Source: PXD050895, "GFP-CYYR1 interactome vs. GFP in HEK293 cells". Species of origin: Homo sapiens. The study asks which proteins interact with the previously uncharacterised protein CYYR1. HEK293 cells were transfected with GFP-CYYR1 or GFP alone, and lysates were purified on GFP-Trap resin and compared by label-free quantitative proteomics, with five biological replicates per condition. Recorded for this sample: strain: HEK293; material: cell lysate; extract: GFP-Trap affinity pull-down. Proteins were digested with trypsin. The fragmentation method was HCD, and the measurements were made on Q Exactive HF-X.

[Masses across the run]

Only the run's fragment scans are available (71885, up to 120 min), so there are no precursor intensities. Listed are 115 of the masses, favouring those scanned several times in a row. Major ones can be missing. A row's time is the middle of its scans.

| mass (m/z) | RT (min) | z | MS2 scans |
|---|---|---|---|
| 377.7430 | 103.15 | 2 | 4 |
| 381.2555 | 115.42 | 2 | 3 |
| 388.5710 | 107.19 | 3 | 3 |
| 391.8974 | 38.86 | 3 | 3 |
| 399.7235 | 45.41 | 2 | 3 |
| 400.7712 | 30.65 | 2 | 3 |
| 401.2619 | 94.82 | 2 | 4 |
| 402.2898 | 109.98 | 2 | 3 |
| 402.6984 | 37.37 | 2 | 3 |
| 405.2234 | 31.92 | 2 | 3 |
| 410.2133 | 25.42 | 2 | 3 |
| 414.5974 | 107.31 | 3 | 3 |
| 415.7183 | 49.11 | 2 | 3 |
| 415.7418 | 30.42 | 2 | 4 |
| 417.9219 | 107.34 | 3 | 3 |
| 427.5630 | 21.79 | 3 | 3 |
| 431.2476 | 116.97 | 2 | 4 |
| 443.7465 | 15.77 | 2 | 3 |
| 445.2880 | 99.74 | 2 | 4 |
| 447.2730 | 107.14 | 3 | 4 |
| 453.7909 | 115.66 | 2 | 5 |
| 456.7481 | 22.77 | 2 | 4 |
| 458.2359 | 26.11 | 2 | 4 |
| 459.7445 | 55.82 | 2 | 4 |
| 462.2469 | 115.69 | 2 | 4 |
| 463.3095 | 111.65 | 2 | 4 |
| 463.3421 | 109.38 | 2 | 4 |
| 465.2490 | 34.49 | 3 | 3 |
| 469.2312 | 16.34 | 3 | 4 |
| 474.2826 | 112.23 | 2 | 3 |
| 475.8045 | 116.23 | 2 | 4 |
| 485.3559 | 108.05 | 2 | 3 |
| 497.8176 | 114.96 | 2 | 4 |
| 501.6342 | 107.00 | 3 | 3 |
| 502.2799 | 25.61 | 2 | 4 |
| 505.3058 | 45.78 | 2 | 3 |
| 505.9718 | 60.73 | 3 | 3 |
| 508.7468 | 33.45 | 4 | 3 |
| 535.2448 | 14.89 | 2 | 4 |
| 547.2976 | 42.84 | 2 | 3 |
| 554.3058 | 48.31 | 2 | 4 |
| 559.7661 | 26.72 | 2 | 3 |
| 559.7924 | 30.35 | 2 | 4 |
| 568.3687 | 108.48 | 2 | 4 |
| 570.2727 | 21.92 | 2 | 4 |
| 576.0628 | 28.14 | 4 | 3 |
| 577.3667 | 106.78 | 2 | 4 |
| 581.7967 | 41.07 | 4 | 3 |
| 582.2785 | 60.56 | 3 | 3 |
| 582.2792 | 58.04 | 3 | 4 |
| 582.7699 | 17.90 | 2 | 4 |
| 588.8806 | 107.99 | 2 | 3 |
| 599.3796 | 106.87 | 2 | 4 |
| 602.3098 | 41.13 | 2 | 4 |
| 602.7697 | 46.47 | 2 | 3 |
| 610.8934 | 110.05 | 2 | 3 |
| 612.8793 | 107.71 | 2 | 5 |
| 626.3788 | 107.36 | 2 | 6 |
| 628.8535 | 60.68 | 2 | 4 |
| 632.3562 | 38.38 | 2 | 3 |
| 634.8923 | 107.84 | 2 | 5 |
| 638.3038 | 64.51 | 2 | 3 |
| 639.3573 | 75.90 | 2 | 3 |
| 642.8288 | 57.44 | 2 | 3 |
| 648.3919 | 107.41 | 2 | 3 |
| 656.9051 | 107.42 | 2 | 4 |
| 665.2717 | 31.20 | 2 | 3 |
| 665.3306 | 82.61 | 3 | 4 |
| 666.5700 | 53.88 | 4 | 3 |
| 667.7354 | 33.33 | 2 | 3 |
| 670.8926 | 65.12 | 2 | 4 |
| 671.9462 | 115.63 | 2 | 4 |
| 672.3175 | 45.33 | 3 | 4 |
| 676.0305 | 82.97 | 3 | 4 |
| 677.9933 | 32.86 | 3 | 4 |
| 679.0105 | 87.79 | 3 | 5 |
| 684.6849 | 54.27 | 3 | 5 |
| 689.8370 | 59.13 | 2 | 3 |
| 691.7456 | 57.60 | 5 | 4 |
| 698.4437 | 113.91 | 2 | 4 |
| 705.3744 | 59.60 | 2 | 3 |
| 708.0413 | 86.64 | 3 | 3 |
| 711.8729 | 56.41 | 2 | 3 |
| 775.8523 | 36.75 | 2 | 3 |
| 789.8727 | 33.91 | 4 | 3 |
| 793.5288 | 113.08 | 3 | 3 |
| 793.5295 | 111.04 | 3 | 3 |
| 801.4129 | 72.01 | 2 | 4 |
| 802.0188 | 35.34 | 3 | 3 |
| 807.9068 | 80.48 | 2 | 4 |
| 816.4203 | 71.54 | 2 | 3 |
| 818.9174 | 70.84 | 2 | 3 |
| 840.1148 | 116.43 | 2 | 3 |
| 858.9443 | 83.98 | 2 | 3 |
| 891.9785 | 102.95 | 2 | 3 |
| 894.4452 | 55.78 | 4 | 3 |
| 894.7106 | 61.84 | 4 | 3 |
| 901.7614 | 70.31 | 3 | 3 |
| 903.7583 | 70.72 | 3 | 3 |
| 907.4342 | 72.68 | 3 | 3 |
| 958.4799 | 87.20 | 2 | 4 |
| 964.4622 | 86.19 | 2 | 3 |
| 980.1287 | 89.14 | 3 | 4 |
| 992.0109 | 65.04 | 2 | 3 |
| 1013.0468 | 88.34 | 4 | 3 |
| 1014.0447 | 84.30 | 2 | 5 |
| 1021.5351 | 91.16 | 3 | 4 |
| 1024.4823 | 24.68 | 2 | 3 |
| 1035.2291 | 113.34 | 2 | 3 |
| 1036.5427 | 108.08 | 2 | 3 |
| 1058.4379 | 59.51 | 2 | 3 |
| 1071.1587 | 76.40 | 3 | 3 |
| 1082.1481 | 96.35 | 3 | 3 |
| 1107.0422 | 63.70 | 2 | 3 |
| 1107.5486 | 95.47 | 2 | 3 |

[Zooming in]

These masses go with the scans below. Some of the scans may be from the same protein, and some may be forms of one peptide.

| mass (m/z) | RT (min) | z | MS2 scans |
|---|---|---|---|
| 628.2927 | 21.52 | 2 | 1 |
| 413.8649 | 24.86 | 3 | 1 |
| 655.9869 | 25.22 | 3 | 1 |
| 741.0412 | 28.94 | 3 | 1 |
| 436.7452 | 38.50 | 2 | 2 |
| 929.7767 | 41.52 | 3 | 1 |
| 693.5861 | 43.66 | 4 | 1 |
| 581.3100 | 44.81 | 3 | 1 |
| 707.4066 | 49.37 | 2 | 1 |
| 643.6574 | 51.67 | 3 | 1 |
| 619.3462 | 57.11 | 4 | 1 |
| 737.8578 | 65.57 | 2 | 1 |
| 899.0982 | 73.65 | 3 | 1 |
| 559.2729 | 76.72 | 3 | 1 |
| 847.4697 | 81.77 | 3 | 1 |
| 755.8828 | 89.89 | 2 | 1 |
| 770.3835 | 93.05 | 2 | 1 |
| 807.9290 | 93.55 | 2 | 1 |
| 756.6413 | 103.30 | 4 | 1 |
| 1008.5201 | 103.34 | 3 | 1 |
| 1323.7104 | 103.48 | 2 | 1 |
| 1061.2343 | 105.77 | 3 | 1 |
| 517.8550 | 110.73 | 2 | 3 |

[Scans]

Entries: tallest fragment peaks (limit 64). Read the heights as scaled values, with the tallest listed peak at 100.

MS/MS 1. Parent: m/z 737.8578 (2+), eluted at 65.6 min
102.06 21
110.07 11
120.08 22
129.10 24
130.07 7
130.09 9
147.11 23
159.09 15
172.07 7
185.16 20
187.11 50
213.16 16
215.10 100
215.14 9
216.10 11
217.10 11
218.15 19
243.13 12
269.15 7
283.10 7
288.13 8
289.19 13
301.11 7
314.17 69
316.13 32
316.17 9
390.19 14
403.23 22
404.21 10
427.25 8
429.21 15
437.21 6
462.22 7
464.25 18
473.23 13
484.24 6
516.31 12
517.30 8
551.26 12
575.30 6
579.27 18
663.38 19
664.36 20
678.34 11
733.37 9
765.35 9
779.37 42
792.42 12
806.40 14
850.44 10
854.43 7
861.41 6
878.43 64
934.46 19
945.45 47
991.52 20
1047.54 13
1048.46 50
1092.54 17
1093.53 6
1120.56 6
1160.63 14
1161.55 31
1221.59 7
Identified fragments: 215.10 = b2 | 314.17 = b3 | 1048.46 = y10 | 187.11 = a2 | 945.45 = y9 | 1161.55 = y11 | 129.10 = y1-H2O | 147.11 = y1 | 102.06 = Imm-E | 218.15 = y2 | 473.23 = y9^2+ | 316.17 = internal VIC | 733.37 = y7 | 130.09 = y1-NH3 | 427.25 = b4 | 462.22 = y4 | 575.30 = y5 | 484.24 = internal PDASL
Possible identities:
* DVVICPDASLEDAK, 0.99
Further peaks fit a co-eluting peptide: LGEHNIDVLEGNEQFINAAK (3+), giving 289.19 = y3 | 403.23 = y4 | 437.21 = b4 | 516.31 = y5 | 551.26 = b5 | 663.38 = y6 | 779.37 = b7 | 878.43 = b8 | 991.52 = b9 | 1120.56 = b10

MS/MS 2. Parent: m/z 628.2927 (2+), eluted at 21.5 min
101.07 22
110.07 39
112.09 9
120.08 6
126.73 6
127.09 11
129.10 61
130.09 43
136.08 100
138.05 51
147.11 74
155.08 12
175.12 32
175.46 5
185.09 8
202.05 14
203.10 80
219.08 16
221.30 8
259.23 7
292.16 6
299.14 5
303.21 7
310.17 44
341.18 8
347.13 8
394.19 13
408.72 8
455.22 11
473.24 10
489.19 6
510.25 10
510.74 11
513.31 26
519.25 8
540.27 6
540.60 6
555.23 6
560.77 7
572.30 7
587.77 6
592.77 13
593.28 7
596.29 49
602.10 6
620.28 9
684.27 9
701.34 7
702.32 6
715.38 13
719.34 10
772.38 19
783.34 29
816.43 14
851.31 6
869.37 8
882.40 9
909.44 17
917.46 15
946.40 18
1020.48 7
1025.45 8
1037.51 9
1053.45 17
Identified fragments: 136.08 = Imm-Y | 147.11 = y1 | 129.10 = y1-H2O | 596.29 = precursor-CH4SO^2+ | 310.17 = y2 | 130.09 = y1-NH3 | 110.07 = Imm-H | 783.34 = b7 | 101.07 = Imm-Q | 772.38 = y6 | 946.40 = b8 | 909.44 = y7 | 219.08 = b2 | 592.77 = y9^2+ | 155.08 = b2-CH4SO | 510.74 = y8-NH3^2+ | 455.22 = y7^2+ | 473.24 = y3 | 510.25 = y8-H2O^2+ | 719.34 = b7-CH4SO | 882.40 = b8-CH4SO | 1037.51 = y8 | 684.27 = b6 | 519.25 = y8^2+ | 347.13 = b3 | 701.34 = y5 | 572.30 = y4 | 560.77 = y9-CH4SO^2+ | 1020.48 = y8-NH3 | 292.16 = y2-H2O | 555.23 = b5
Possible identities:
* AM(ox)QHAEVYYK, 0.99

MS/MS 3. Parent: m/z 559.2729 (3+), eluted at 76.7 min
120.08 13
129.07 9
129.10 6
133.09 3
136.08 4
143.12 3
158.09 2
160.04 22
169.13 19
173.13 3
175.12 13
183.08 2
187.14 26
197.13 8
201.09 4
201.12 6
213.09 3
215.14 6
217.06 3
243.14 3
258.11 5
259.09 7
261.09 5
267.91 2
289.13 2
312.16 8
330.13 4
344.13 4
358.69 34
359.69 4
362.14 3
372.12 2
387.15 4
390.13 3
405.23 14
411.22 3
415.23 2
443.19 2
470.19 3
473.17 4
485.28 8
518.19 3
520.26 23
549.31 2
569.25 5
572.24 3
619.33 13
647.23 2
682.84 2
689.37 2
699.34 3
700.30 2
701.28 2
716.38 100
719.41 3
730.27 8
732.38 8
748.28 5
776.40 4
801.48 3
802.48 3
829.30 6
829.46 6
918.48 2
Identified fragments: 716.38 = y6 | 358.69 = y6^2+ | 520.26 = y4 | 169.13 = internal PV-CO | 405.23 = y3 | 619.33 = y5 | 175.12 = y1 | 129.07 = b2 | 730.27 = b7-H2O | 197.13 = internal PV | 312.16 = internal PVD | 259.09 = internal EE | 829.46 = y7 | 201.12 = internal TV | 261.09 = internal EM | 258.11 = b3 | 748.28 = b7 | 201.09 = internal AE | 387.15 = b4 | 344.13 = internal MET-H2O | 330.13 = internal AEE | 411.22 = internal PVDV | 390.13 = internal EEM | 518.19 = b5 | 362.14 = internal MET | 173.13 = internal TV-CO | 415.23 = y7^2+ | 372.12 = internal EEM-H2O | 289.13 = y2-NH3 | 647.23 = b6 | 183.08 = internal AE-H2O | 158.09 = y1-NH3
Possible identities:
* GAEEMETVIPVDVMR, 0.99

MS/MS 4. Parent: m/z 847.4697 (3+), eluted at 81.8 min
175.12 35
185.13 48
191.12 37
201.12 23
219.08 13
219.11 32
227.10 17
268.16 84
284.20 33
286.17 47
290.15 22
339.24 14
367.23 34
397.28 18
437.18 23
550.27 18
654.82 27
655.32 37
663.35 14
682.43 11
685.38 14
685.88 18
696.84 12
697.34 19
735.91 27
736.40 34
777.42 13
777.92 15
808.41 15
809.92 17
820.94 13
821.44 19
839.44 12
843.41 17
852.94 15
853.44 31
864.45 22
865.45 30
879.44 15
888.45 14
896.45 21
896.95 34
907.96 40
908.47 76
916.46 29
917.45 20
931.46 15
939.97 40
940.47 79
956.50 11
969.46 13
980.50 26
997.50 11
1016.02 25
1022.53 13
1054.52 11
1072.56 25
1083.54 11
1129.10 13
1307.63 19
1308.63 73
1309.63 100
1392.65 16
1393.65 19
Identified fragments: 185.13 = b2 | 175.12 = y1 | 284.20 = b3 | 916.46 = y16^2+ | 980.50 = y17^2+ | 1072.56 = y19^2+ | 1016.02 = y18^2+ | 397.28 = b4 | 879.44 = y15-NH3^2+ | 1129.10 = y20^2+
Possible identities:
* ALVILAKGAEEMETVIPVDVMRR, 0.90
Further peaks fit a co-eluting peptide: AFAM(ox)IIDKLEEDISSSM(ox)TNSTAASRPPVTLR (4+), giving 219.11 = b2 | 290.15 = b3 | 437.18 = b4 | 550.27 = b5 | 663.35 = b6 | 682.43 = y6

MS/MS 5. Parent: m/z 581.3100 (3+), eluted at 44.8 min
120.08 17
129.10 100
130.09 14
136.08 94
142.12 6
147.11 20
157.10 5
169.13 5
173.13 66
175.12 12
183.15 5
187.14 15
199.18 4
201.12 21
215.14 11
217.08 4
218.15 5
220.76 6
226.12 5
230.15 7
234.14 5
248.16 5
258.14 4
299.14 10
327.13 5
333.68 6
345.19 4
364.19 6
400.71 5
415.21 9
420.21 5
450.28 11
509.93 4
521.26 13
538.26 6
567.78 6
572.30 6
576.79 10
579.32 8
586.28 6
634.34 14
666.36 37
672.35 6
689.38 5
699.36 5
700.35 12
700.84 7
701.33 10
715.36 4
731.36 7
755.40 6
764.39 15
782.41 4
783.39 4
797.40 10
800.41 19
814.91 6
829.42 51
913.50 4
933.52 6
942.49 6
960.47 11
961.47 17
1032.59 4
Identified fragments: 129.10 = y1-H2O | 136.08 = Imm-Y | 829.42 = y6 | 666.36 = y5 | 147.11 = y1 | 800.41 = b7 | 120.08 = Imm-F | 187.14 = a2 | 764.39 = y12^2+ | 130.09 = y1-NH3 | 700.35 = y11^2+ | 215.14 = b2 | 450.28 = y3 | 415.21 = y6^2+ | 579.32 = y4 | 230.15 = internal TK | 364.19 = internal IYS | 672.35 = b6 | 942.49 = y7 | 814.91 = y13^2+ | 755.40 = y12-H2O^2+ | 333.68 = y5^2+ | 400.71 = b7^2+ | 782.41 = b7-H2O | 913.50 = b8 | 783.39 = b7-NH3 | 509.93 = y12^3+ | 217.08 = internal SE
Possible identities:
* LTKVDDQIYSEFRK, 0.99

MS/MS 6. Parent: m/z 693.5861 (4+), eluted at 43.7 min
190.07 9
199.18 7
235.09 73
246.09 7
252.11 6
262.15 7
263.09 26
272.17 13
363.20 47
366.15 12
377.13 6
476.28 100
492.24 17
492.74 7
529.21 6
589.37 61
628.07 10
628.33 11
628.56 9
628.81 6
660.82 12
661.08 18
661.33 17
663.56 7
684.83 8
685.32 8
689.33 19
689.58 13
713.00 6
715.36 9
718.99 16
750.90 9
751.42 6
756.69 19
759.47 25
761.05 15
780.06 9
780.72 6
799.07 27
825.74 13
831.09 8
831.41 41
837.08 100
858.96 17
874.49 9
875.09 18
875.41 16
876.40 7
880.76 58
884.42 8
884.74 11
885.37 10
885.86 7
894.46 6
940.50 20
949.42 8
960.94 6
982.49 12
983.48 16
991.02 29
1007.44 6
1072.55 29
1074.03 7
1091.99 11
Identified fragments: 476.28 = y4 | 837.08 = y22^3+ | 235.09 = a2 | 589.37 = y5 | 880.76 = y23^3+ | 363.20 = y3 | 1072.55 = y18^2+ | 991.02 = y17^2+ | 799.07 = y21^3+ | 263.09 = b2 | 759.47 = y7 | 940.50 = y16^2+ | 689.33 = precursor-NH3^4+ | 661.08 = y23^4+ isotope | 858.96 = y15^2+ | 661.33 = y23^4+ 2nd isotope | 761.05 = y19^3+ | 689.58 = precursor-NH3^4+ isotope | 366.15 = internal NGGH | 660.82 = y23^4+ | 1091.99 = b19^2+ | 885.37 = b15^2+ | 780.06 = y20^3+ | 715.36 = y18^3+ | 874.49 = y8 | 949.42 = b16^2+ | 246.09 = internal MN | 262.15 = y2 | 252.11 = internal GGH | 377.13 = b3
Possible identities:
* MMNGGHYTYSENRVEKDGLILTSR, 0.99

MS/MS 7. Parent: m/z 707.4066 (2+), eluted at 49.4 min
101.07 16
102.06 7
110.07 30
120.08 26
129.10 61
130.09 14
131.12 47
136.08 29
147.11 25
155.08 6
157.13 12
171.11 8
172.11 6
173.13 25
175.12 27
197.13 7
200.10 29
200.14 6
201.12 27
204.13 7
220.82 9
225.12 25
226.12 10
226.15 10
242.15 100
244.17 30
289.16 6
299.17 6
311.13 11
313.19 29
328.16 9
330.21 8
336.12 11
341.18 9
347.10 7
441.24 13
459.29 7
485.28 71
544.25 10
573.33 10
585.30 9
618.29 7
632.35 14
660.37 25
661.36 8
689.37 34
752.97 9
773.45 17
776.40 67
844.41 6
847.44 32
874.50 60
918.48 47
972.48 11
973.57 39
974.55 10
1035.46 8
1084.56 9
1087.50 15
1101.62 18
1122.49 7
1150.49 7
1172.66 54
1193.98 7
Identified fragments: 242.15 = b2 | 129.10 = y1-H2O | 874.50 = y8 | 1172.66 = y11 | 973.57 = y9 | 313.19 = b3 | 660.37 = y6 | 147.11 = y1 | 225.12 = b2-NH3 | 1101.62 = y10 | 773.45 = y7 | 101.07 = Imm-Q | 130.09 = y1-NH3 | 441.24 = b4 | 573.33 = y5 | 328.16 = internal QAQ | 459.29 = y4 | 299.17 = internal AQV
Possible identities:
* LQAQVTLSNAQLK, 0.99

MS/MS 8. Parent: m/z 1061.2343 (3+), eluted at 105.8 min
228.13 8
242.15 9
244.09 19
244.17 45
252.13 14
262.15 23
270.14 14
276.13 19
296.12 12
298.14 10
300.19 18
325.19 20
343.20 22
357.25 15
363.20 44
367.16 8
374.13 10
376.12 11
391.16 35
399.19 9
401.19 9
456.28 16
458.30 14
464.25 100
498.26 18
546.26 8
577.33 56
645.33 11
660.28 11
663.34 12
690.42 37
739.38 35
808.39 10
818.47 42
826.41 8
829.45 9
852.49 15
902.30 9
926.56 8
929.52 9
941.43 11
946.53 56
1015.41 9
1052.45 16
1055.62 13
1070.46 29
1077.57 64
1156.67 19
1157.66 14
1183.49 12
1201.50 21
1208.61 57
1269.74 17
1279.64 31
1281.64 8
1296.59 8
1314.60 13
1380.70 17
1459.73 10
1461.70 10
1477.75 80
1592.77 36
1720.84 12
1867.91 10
Identified fragments: 244.17 = y2 | 343.20 = b3 | 325.19 = b3-H2O | 1156.67 = y10 | 1269.74 = y11 | 456.28 = b4 | 357.25 = y3 | 852.49 = b8 | 458.30 = y4 | 1055.62 = y9 | 926.56 = y8
Possible identities:
* LTQLPEAVGECESLTELVLTENQLLTLPK, 0.90

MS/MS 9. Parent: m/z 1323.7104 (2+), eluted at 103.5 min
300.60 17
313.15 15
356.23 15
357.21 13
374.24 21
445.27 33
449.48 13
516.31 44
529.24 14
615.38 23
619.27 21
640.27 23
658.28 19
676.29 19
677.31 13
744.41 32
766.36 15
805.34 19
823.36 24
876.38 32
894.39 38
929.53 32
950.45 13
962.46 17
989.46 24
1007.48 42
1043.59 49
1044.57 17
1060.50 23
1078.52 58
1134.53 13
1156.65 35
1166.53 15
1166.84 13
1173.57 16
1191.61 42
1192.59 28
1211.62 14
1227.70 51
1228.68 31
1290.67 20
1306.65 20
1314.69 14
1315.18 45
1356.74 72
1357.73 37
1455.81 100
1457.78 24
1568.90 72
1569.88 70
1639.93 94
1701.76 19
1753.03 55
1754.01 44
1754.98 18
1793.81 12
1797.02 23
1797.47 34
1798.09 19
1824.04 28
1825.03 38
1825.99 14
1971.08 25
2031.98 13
Identified fragments: 1455.81 = y14 | 1639.93 = y16 | 1568.90 = y15 | 1356.74 = y13 | 1078.52 = b11 | 1753.03 = y17 | 1227.70 = y12 | 1043.59 = y10 | 1315.18 = precursor-NH3^2+ | 516.31 = y5 | 1007.48 = b10 | 1191.61 = b12 | 894.39 = b9 | 1825.03 = y18 isotope | 1156.65 = y11 | 445.27 = y4 | 876.38 = b9-H2O | 929.53 = y9 | 744.41 = y7 | 1824.04 = y18 | 1192.59 = b24-NH3^2+ | 1971.08 = y19 | 823.36 = b8 | 989.46 = b10-H2O | 1060.50 = b11-H2O | 615.38 = y6 | 374.24 = y3 | 619.27 = internal PGTSFE | 1290.67 = b13 | 805.34 = b8-H2O | 658.28 = b7-H2O | 676.29 = b7 | 1173.57 = b12-H2O | 313.15 = b4 | 1314.69 = precursor-H2O^2+ | 529.24 = b6-H2O | 357.21 = y3-NH3
Possible identities:
* GPGTSFEFALAIVEALNGKEVAAQVK, 0.99

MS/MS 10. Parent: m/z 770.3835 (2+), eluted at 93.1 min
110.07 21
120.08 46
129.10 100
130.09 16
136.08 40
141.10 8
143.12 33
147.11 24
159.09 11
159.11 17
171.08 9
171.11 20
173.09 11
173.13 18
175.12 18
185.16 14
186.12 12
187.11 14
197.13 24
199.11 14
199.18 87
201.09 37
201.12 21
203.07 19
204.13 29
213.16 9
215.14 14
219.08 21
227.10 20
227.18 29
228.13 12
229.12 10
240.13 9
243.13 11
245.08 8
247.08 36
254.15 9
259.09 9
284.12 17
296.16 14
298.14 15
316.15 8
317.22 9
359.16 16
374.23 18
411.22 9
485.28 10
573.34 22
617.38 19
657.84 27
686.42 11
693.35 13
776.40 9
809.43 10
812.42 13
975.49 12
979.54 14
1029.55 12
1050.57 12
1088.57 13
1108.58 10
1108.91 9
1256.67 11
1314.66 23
Identified fragments: none made
Possible identities: unidentified

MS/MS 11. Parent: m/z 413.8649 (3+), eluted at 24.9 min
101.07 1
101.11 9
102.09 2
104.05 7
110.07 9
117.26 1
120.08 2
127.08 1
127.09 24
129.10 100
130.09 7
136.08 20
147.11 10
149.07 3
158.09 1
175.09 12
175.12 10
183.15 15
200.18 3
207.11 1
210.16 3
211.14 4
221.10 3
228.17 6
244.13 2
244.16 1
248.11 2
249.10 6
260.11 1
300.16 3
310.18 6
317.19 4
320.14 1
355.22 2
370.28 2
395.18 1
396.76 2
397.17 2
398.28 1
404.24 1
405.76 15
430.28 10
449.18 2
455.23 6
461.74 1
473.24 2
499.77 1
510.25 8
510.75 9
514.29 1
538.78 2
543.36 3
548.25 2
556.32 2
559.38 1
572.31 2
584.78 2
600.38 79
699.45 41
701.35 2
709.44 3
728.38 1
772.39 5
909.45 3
Compared with scan 2, the neutral mass is about 16.00 Da lighter. Recurring here: scan 2's y1, y2, y3, y4, y5, y6, y7 and y7^2+. Shifted by that mass, divided by the ion's charge: that scan's y9^2+ to 584.78.
Identified fragments: 129.10 = y1-H2O | 136.08 = Imm-Y | 175.09 = a2 | 147.11 = y1 | 101.11 = Imm-K | 510.75 = y8-NH3^2+ | 110.07 = Imm-H | 510.25 = y8-H2O^2+ | 104.05 = Imm-M | 130.09 = y1-NH3 | 310.18 = y2 | 455.23 = y7^2+ | 772.39 = y6 | 909.45 = y7 | 473.24 = y3 | 572.31 = y4 | 701.35 = y5 | 397.17 = internal MQH | 584.78 = y9^2+ | 101.07 = Imm-Q
Possible identities:
* AMQHAEVYYK, 0.99

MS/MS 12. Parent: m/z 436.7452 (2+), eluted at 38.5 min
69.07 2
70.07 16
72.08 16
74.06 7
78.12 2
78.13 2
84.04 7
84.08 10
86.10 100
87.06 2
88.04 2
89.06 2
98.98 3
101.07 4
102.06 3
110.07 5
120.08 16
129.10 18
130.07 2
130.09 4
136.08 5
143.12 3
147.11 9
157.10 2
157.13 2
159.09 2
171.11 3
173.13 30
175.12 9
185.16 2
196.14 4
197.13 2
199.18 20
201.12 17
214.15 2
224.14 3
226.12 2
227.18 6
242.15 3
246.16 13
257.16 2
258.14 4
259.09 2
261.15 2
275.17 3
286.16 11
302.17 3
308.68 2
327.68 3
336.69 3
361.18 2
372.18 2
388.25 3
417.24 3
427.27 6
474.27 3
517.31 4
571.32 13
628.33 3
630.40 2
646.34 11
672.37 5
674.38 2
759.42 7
Identified fragments: 86.10 = Imm-L/I | 173.13 = a2 | 201.12 = b2 | 70.07 = Imm-P | 246.16 = y2 | 571.32 = y5 | 286.16 = y5^2+ | 175.12 = y1 | 74.06 = Imm-T | 672.37 = y6 | 474.27 = y4 | 302.17 = b3 | 327.68 = y6-H2O^2+ | 336.69 = y6^2+ | 88.04 = Imm-D | 361.18 = y3
Possible identities:
* SLTPLDAR, 0.99

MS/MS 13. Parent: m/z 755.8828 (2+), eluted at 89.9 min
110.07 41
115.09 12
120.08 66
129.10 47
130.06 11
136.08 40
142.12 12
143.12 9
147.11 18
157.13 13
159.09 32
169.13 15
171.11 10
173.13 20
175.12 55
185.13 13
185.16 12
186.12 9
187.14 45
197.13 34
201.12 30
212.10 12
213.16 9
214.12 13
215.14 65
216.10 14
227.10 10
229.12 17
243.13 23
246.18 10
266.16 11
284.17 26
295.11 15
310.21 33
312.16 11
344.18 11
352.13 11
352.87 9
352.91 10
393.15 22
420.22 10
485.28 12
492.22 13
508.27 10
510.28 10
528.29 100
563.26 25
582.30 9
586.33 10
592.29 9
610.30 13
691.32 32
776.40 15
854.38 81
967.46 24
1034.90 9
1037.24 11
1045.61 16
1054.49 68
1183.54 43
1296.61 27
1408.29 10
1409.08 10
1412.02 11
Identified fragments: 854.38 = y7 | 1054.49 = y9 | 215.14 = b2 | 175.12 = y1 | 187.14 = a2 | 1183.54 = y10 | 136.08 = Imm-Y | 197.13 = b2-H2O | 310.21 = b3-H2O | 691.32 = y6 | 201.12 = internal SL | 1296.61 = y11 | 563.26 = y5 | 967.46 = y8 | 243.13 = internal LE | 393.15 = y3 | 173.13 = internal SL-CO | 492.22 = y4 | 171.11 = internal AV | 143.12 = internal AV-CO
Possible identities:
* LTLESLYQAVCDR, 0.99

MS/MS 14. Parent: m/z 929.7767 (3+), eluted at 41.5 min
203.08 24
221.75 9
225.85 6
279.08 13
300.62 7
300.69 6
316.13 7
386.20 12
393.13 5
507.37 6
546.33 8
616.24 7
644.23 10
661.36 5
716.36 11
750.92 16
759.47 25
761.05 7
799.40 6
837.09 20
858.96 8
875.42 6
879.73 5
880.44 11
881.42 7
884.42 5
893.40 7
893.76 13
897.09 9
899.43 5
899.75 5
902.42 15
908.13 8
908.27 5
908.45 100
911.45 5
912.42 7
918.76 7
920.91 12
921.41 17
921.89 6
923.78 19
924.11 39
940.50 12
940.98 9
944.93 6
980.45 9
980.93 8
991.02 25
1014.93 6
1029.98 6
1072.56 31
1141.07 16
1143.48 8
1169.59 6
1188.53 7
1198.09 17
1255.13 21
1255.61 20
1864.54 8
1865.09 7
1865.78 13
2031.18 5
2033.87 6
Against scan 6, the neutral mass is about 15.99 Da heavier. Shared peaks include scan 6's y7, y15^2+, y16^2+, y17^2+, y18^2+ and y22^3+. Moved by the same mass: scan 6's b2 to 279.08, b3 to 393.13.
Identified fragments: 924.11 = precursor-NH3^3+ | 1072.56 = y18^2+ | 759.47 = y7 | 991.02 = y17^2+ | 1255.13 = y22^2+ | 837.09 = y22^3+ | 923.78 = precursor-H2O^3+ | 1198.09 = y21^2+ | 1141.07 = y19^2+ | 750.92 = y13^2+ | 279.08 = b2 | 940.50 = y16^2+ | 644.23 = b6 | 858.96 = y15^2+ | 1169.59 = y20^2+ | 1014.93 = b17^2+ | 393.13 = b3
Possible identities:
* MM(ox)NGGHYTYSENRVEKDGLILTSR, 0.55
* M(ox)MNGGHYTYSENRVEKDGLILTSR, 0.35
Same sequence; the site is what is uncertain.

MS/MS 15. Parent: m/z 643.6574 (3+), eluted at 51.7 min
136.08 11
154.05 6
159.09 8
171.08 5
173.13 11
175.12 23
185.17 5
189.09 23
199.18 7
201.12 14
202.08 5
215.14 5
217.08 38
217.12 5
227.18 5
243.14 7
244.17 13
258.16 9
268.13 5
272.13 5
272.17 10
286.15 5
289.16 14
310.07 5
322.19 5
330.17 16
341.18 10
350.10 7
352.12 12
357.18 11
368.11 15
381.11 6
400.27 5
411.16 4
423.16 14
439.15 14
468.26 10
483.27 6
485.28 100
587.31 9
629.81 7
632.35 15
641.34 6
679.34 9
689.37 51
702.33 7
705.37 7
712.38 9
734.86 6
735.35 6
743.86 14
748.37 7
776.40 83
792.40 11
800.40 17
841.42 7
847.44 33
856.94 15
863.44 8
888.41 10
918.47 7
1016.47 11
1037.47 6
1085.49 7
Identified fragments: 217.08 = b2 | 189.09 = a2 | 175.12 = y1 | 800.40 = y12^2+ | 330.17 = b3 | 856.94 = y13^2+ | 743.86 = y11^2+ | 1016.47 = y7 | 888.41 = y6 | 679.34 = y10^2+ | 587.31 = y4 | 159.09 = Imm-W | 702.33 = y5 | 629.81 = y9^2+ | 734.86 = y11-H2O^2+ | 735.35 = y11-NH3^2+ | 322.19 = y2
Possible identities:
* SELLEVNKQWDQHFR, 0.99

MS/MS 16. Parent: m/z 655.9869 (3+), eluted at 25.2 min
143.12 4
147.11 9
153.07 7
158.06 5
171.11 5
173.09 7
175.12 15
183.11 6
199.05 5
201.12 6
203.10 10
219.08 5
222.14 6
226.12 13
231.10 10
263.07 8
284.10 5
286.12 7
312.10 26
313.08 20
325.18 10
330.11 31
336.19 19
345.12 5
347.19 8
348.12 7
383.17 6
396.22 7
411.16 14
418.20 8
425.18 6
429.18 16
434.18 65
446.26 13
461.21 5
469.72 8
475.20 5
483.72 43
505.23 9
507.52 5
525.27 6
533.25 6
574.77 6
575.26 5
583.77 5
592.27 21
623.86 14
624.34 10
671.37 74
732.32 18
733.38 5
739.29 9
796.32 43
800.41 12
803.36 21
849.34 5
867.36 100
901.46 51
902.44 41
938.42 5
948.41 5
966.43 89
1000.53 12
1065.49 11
Identified fragments: 867.36 = b8 | 966.43 = b9 | 671.37 = y6 | 434.18 = b8^2+ | 901.46 = y8 | 483.72 = b9^2+ | 336.19 = y6^2+ | 446.26 = y4 | 226.12 = internal PQ | 800.41 = y7 | 1000.53 = y9 | 1065.49 = b10 | 231.10 = internal TE | 325.18 = internal PQV | 203.10 = internal TE-CO | 147.11 = y1 | 347.19 = y3 | 396.22 = internal PQVA | 533.25 = b10^2+ | 574.77 = b11-H2O^2+ | 525.27 = internal PQVAE | 201.12 = internal VT | 183.11 = internal VT-H2O | 425.18 = b8-H2O^2+ | 948.41 = b9-H2O | 583.77 = b11^2+ | 171.11 = internal VA | 575.26 = b11-NH3^2+ | 475.20 = b9-NH3^2+ | 849.34 = b8-H2O | 143.12 = internal VA-CO
Possible identities:
* KGHEENGDVVTEPQVAEK, 0.90

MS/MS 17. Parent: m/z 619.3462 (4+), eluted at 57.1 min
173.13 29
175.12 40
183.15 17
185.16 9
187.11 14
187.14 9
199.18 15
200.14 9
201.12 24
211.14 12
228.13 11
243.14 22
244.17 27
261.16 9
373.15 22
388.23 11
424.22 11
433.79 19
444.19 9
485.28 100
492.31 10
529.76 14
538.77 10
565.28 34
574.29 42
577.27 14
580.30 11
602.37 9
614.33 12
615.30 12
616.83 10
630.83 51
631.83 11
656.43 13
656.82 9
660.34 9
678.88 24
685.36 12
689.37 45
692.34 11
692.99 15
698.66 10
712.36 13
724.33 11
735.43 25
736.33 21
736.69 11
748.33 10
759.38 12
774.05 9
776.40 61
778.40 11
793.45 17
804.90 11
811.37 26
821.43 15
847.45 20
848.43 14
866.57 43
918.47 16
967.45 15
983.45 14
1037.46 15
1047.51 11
Identified fragments: 630.83 = b13^2+ | 866.57 = y8 | 574.29 = b12^2+ | 565.28 = b12-H2O^2+ | 244.17 = y2 | 433.79 = y8^2+ | 918.47 = b9 | 529.76 = b11-H2O^2+ | 656.43 = y6 | 712.36 = b14^2+ | 804.90 = b16^2+ | 538.77 = b11^2+
Possible identities:
* KSRPSSTSSASALYGQPLLLSVPK, 0.90

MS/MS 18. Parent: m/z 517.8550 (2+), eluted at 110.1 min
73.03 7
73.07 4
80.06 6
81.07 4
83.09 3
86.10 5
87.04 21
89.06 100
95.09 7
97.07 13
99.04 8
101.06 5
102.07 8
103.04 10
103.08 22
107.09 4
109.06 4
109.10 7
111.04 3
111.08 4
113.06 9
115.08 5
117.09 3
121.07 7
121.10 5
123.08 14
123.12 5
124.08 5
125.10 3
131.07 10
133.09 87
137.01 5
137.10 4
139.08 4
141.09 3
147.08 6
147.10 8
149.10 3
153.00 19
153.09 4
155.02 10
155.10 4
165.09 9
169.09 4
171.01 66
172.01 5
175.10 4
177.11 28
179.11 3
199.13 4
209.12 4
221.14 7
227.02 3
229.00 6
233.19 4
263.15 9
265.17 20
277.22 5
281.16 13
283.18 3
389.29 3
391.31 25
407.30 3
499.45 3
Identified fragments: none made
Possible identities: unidentified

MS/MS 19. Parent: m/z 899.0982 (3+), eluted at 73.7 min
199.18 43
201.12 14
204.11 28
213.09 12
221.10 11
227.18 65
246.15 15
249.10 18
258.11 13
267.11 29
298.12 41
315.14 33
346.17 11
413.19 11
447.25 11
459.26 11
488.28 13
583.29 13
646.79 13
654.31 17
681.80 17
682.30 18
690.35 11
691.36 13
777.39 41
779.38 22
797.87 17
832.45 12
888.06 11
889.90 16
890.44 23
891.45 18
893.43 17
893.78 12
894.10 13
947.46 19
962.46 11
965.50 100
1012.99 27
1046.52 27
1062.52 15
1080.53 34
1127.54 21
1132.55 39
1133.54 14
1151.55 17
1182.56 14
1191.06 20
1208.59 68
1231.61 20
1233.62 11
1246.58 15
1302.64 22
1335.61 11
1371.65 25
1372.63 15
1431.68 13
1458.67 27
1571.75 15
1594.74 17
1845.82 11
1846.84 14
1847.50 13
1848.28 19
Identified fragments: 298.12 = b2-NH3 | 1132.55 = y10 | 315.14 = b2 | 1012.99 = y18^2+ | 1302.64 = y12 | 1191.06 = y21^2+ | 1231.61 = y11 | 947.46 = y8 | 893.43 = precursor-NH3^3+ | 1594.74 = y14 | 797.87 = y14^2+ | 1246.58 = b10-H2O | 246.15 = y2 | 1062.52 = y19^2+ | 1182.56 = y21-NH3^2+ | 1846.84 = b16-NH3 | 1431.68 = y13 | 488.28 = y4 | 832.45 = y7 | 962.46 = y17^2+ | 1845.82 = b16-H2O
Possible identities:
* WQQEVTETVYEAVNADTDKIEAR, 0.99

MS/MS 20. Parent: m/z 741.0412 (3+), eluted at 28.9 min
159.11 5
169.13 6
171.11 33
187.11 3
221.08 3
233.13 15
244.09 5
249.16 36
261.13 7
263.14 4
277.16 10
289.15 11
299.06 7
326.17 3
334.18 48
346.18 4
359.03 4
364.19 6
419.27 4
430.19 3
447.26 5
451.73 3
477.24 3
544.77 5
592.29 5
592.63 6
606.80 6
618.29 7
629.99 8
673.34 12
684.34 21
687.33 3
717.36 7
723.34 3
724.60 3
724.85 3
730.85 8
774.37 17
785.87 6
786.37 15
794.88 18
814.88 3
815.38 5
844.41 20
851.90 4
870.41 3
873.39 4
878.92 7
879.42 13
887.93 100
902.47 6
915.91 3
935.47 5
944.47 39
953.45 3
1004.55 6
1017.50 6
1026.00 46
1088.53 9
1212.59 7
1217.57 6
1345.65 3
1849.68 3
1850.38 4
Identified fragments: 887.93 = y17^2+ | 334.18 = b3 | 1026.00 = y19^2+ | 944.47 = y18^2+ | 249.16 = internal YI-CO | 171.11 = b2 | 684.34 = y19^3+ | 844.41 = y16^2+ | 794.88 = y15^2+ | 774.37 = y8 | 786.37 = y15-NH3^2+ | 879.42 = y17-NH3^2+ | 673.34 = y13^2+ | 277.16 = internal YI | 1088.53 = y11 | 730.85 = y14^2+ | 629.99 = y18^3+ | 618.29 = y6 | 717.36 = y7 | 878.92 = y17-H2O^2+ | 785.87 = y15-H2O^2+ | 902.47 = y9 | 1017.50 = y19-NH3^2+ | 1217.57 = y12 | 364.19 = internal YIS | 1004.55 = b9 | 159.11 = internal SV-CO | 935.47 = y18-H2O^2+ | 544.77 = y11^2+ | 244.09 = internal QD | 447.26 = b4 | 419.27 = a4 | 263.14 = internal VY | 346.18 = internal YIS-H2O | 1345.65 = y13 | 187.11 = internal SV | 451.73 = y9^2+
Possible identities:
* AVYISVQDKEGEKGVNNGGEK, 0.99

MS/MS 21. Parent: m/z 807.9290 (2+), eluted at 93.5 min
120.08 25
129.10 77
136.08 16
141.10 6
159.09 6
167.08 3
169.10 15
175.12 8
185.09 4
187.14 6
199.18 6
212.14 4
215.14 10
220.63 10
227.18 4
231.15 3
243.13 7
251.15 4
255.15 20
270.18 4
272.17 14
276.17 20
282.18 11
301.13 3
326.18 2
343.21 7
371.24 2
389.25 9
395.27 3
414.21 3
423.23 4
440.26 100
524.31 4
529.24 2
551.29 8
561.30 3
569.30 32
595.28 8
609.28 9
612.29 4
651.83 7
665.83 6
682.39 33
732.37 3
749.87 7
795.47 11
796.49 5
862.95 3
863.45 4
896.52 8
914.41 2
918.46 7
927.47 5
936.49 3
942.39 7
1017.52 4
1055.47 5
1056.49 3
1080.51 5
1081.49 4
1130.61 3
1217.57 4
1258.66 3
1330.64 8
Identified fragments: 175.12 = y1 | 918.46 = y7 | 159.09 = Imm-W | 1017.52 = y8 | 414.21 = b4 | 732.37 = y6 | 1130.61 = y9 | 1258.66 = y11 | 936.49 = b9-H2O
Possible identities:
* VAWGALVWAATWQR, 0.90
Further peaks fit a co-eluting peptide: FKIGDQEFDHLPALLEFYKIHYLDTTTLIEPAPR (5+), giving 272.17 = y2 | 276.17 = b2 | 343.21 = y3 | 389.25 = b3 | 440.26 = y4 | 561.30 = b5 | 569.30 = y5 | 682.39 = y6 | 795.47 = y7 | 896.52 = y8 | 1330.64 = b11

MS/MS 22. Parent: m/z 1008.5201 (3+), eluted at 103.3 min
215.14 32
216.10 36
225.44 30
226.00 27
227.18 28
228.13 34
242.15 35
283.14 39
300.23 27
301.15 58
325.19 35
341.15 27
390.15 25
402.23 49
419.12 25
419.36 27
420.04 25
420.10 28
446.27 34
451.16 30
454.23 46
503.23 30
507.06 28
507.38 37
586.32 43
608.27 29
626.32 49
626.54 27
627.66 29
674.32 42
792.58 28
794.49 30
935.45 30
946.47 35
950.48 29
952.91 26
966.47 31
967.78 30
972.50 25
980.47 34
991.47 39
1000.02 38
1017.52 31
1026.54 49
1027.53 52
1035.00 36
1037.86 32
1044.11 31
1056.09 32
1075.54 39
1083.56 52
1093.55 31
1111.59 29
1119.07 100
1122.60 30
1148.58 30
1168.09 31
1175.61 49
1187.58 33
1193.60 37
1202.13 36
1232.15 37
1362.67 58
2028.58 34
Identified fragments: 1119.07 = y20^2+ | 301.15 = b3 | 1083.56 = y19^2+ | 1175.61 = y21^2+ | 1026.54 = y18^2+ | 674.32 = b6 | 283.14 = b3-H2O | 1232.15 = b22^2+ | 446.27 = y4 | 1168.09 = b21^2+ | 1017.52 = y18-H2O^2+ | 972.50 = b9
Possible identities:
* NSVMELIANGTLNILEEENHIKDALSR, 0.90

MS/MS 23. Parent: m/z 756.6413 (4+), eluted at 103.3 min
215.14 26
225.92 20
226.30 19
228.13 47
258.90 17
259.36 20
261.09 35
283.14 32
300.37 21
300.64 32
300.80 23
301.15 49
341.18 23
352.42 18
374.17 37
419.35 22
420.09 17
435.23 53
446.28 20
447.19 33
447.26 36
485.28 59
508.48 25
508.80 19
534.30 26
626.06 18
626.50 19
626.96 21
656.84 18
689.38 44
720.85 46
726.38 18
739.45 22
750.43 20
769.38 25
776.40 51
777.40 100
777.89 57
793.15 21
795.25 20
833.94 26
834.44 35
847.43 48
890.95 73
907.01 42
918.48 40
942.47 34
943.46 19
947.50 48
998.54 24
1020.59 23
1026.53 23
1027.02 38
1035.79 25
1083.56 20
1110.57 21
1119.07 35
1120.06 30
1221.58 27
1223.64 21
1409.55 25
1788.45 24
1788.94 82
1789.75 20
The same neutral mass as scan 22, in a different charge state and at about the same time. The peaks in common include that scan's b3, y4, y18^2+, y19^2+ and y20^2+.
Identified fragments: 777.40 = y13^2+ | 890.95 = y15^2+ | 301.15 = b3 | 947.50 = y16^2+ | 720.85 = y12^2+ | 1027.02 = y18^2+ isotope | 374.17 = internal MEL | 1119.07 = y20^2+ | 834.44 = y14^2+ isotope | 447.19 = internal SVME | 283.14 = b3-H2O | 833.94 = y14^2+ | 769.38 = b7-H2O | 1026.53 = y18^2+ | 1223.64 = y22-NH3^2+ | 1110.57 = y20-NH3^2+ | 446.28 = y4 | 1083.56 = y19^2+
Possible identities:
* NSVMELIANGTLNILEEENHIKDALSR, 0.90

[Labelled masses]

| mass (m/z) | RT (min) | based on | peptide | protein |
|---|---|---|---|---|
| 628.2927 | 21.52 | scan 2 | AM(ox)QHAEVYYK | PBDC1 |
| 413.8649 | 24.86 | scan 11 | AMQHAEVYYK | PBDC1 |
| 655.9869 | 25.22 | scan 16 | KGHEENGDVVTEPQVAEK | ABCF2 |
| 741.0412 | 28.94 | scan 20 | AVYISVQDKEGEKGVNNGGEK | PBDC1 |
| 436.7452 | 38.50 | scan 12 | SLTPLDAR | TFB2M |
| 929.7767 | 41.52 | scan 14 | MM(ox)NGGHYTYSENRVEKDGLILTSR (site uncertain) | PARK7 |
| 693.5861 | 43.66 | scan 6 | MMNGGHYTYSENRVEKDGLILTSR | PARK7 |
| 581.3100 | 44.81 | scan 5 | LTKVDDQIYSEFRK | PBDC1 |
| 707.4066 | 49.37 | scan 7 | LQAQVTLSNAQLK | TNIP1 |
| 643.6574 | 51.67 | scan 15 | SELLEVNKQWDQHFR | TNIP1 |
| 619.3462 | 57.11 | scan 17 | KSRPSSTSSASALYGQPLLLSVPK | USP4 |
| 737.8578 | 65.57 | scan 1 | DVVICPDASLEDAK | PARK7 |
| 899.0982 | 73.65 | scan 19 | WQQEVTETVYEAVNADTDKIEAR | GRK3 |
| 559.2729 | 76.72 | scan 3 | GAEEMETVIPVDVMR | PARK7 |
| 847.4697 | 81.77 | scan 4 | ALVILAKGAEEMETVIPVDVMRR | PARK7 |
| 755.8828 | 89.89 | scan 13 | LTLESLYQAVCDR | USP4 |
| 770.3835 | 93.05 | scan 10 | unassigned | - |
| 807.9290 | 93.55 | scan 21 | VAWGALVWAATWQR | GHDC |
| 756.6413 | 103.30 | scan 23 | NSVMELIANGTLNILEEENHIKDALSR | XPO5 |
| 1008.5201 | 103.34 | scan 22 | NSVMELIANGTLNILEEENHIKDALSR | XPO5 |
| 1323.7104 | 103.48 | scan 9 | GPGTSFEFALAIVEALNGKEVAAQVK | PARK7 |
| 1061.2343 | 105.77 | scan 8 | LTQLPEAVGECESLTELVLTENQLLTLPK | LRRC1 |
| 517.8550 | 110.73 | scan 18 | unassigned | - |

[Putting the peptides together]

- Scans 1, 3, 4, 6, 9 and 14: 5 peptides of Parkinson disease protein 7 (PARK7, Q99497). These scans cover residues 6-28, 49-62 and 133-182 of its 189 residues.
- Scans 2, 5, 11 and 20: 3 peptides of Protein PBDC1 (PBDC1, Q9BVG4). These scans cover residues 43-52, 64-77 and 157-177 of its 233 residues.
- Scans 7 and 15: 2 peptides of TNFAIP3-interacting protein 1 (TNIP1, Q15025). These scans cover residues 311-325 and 497-509 of its 636 residues.
- Scans 13 and 17: 2 peptides of Ubiquitin carboxyl-terminal hydrolase 4 (USP4, Q13107). These scans cover residues 588-611 and 614-626 of its 963 residues.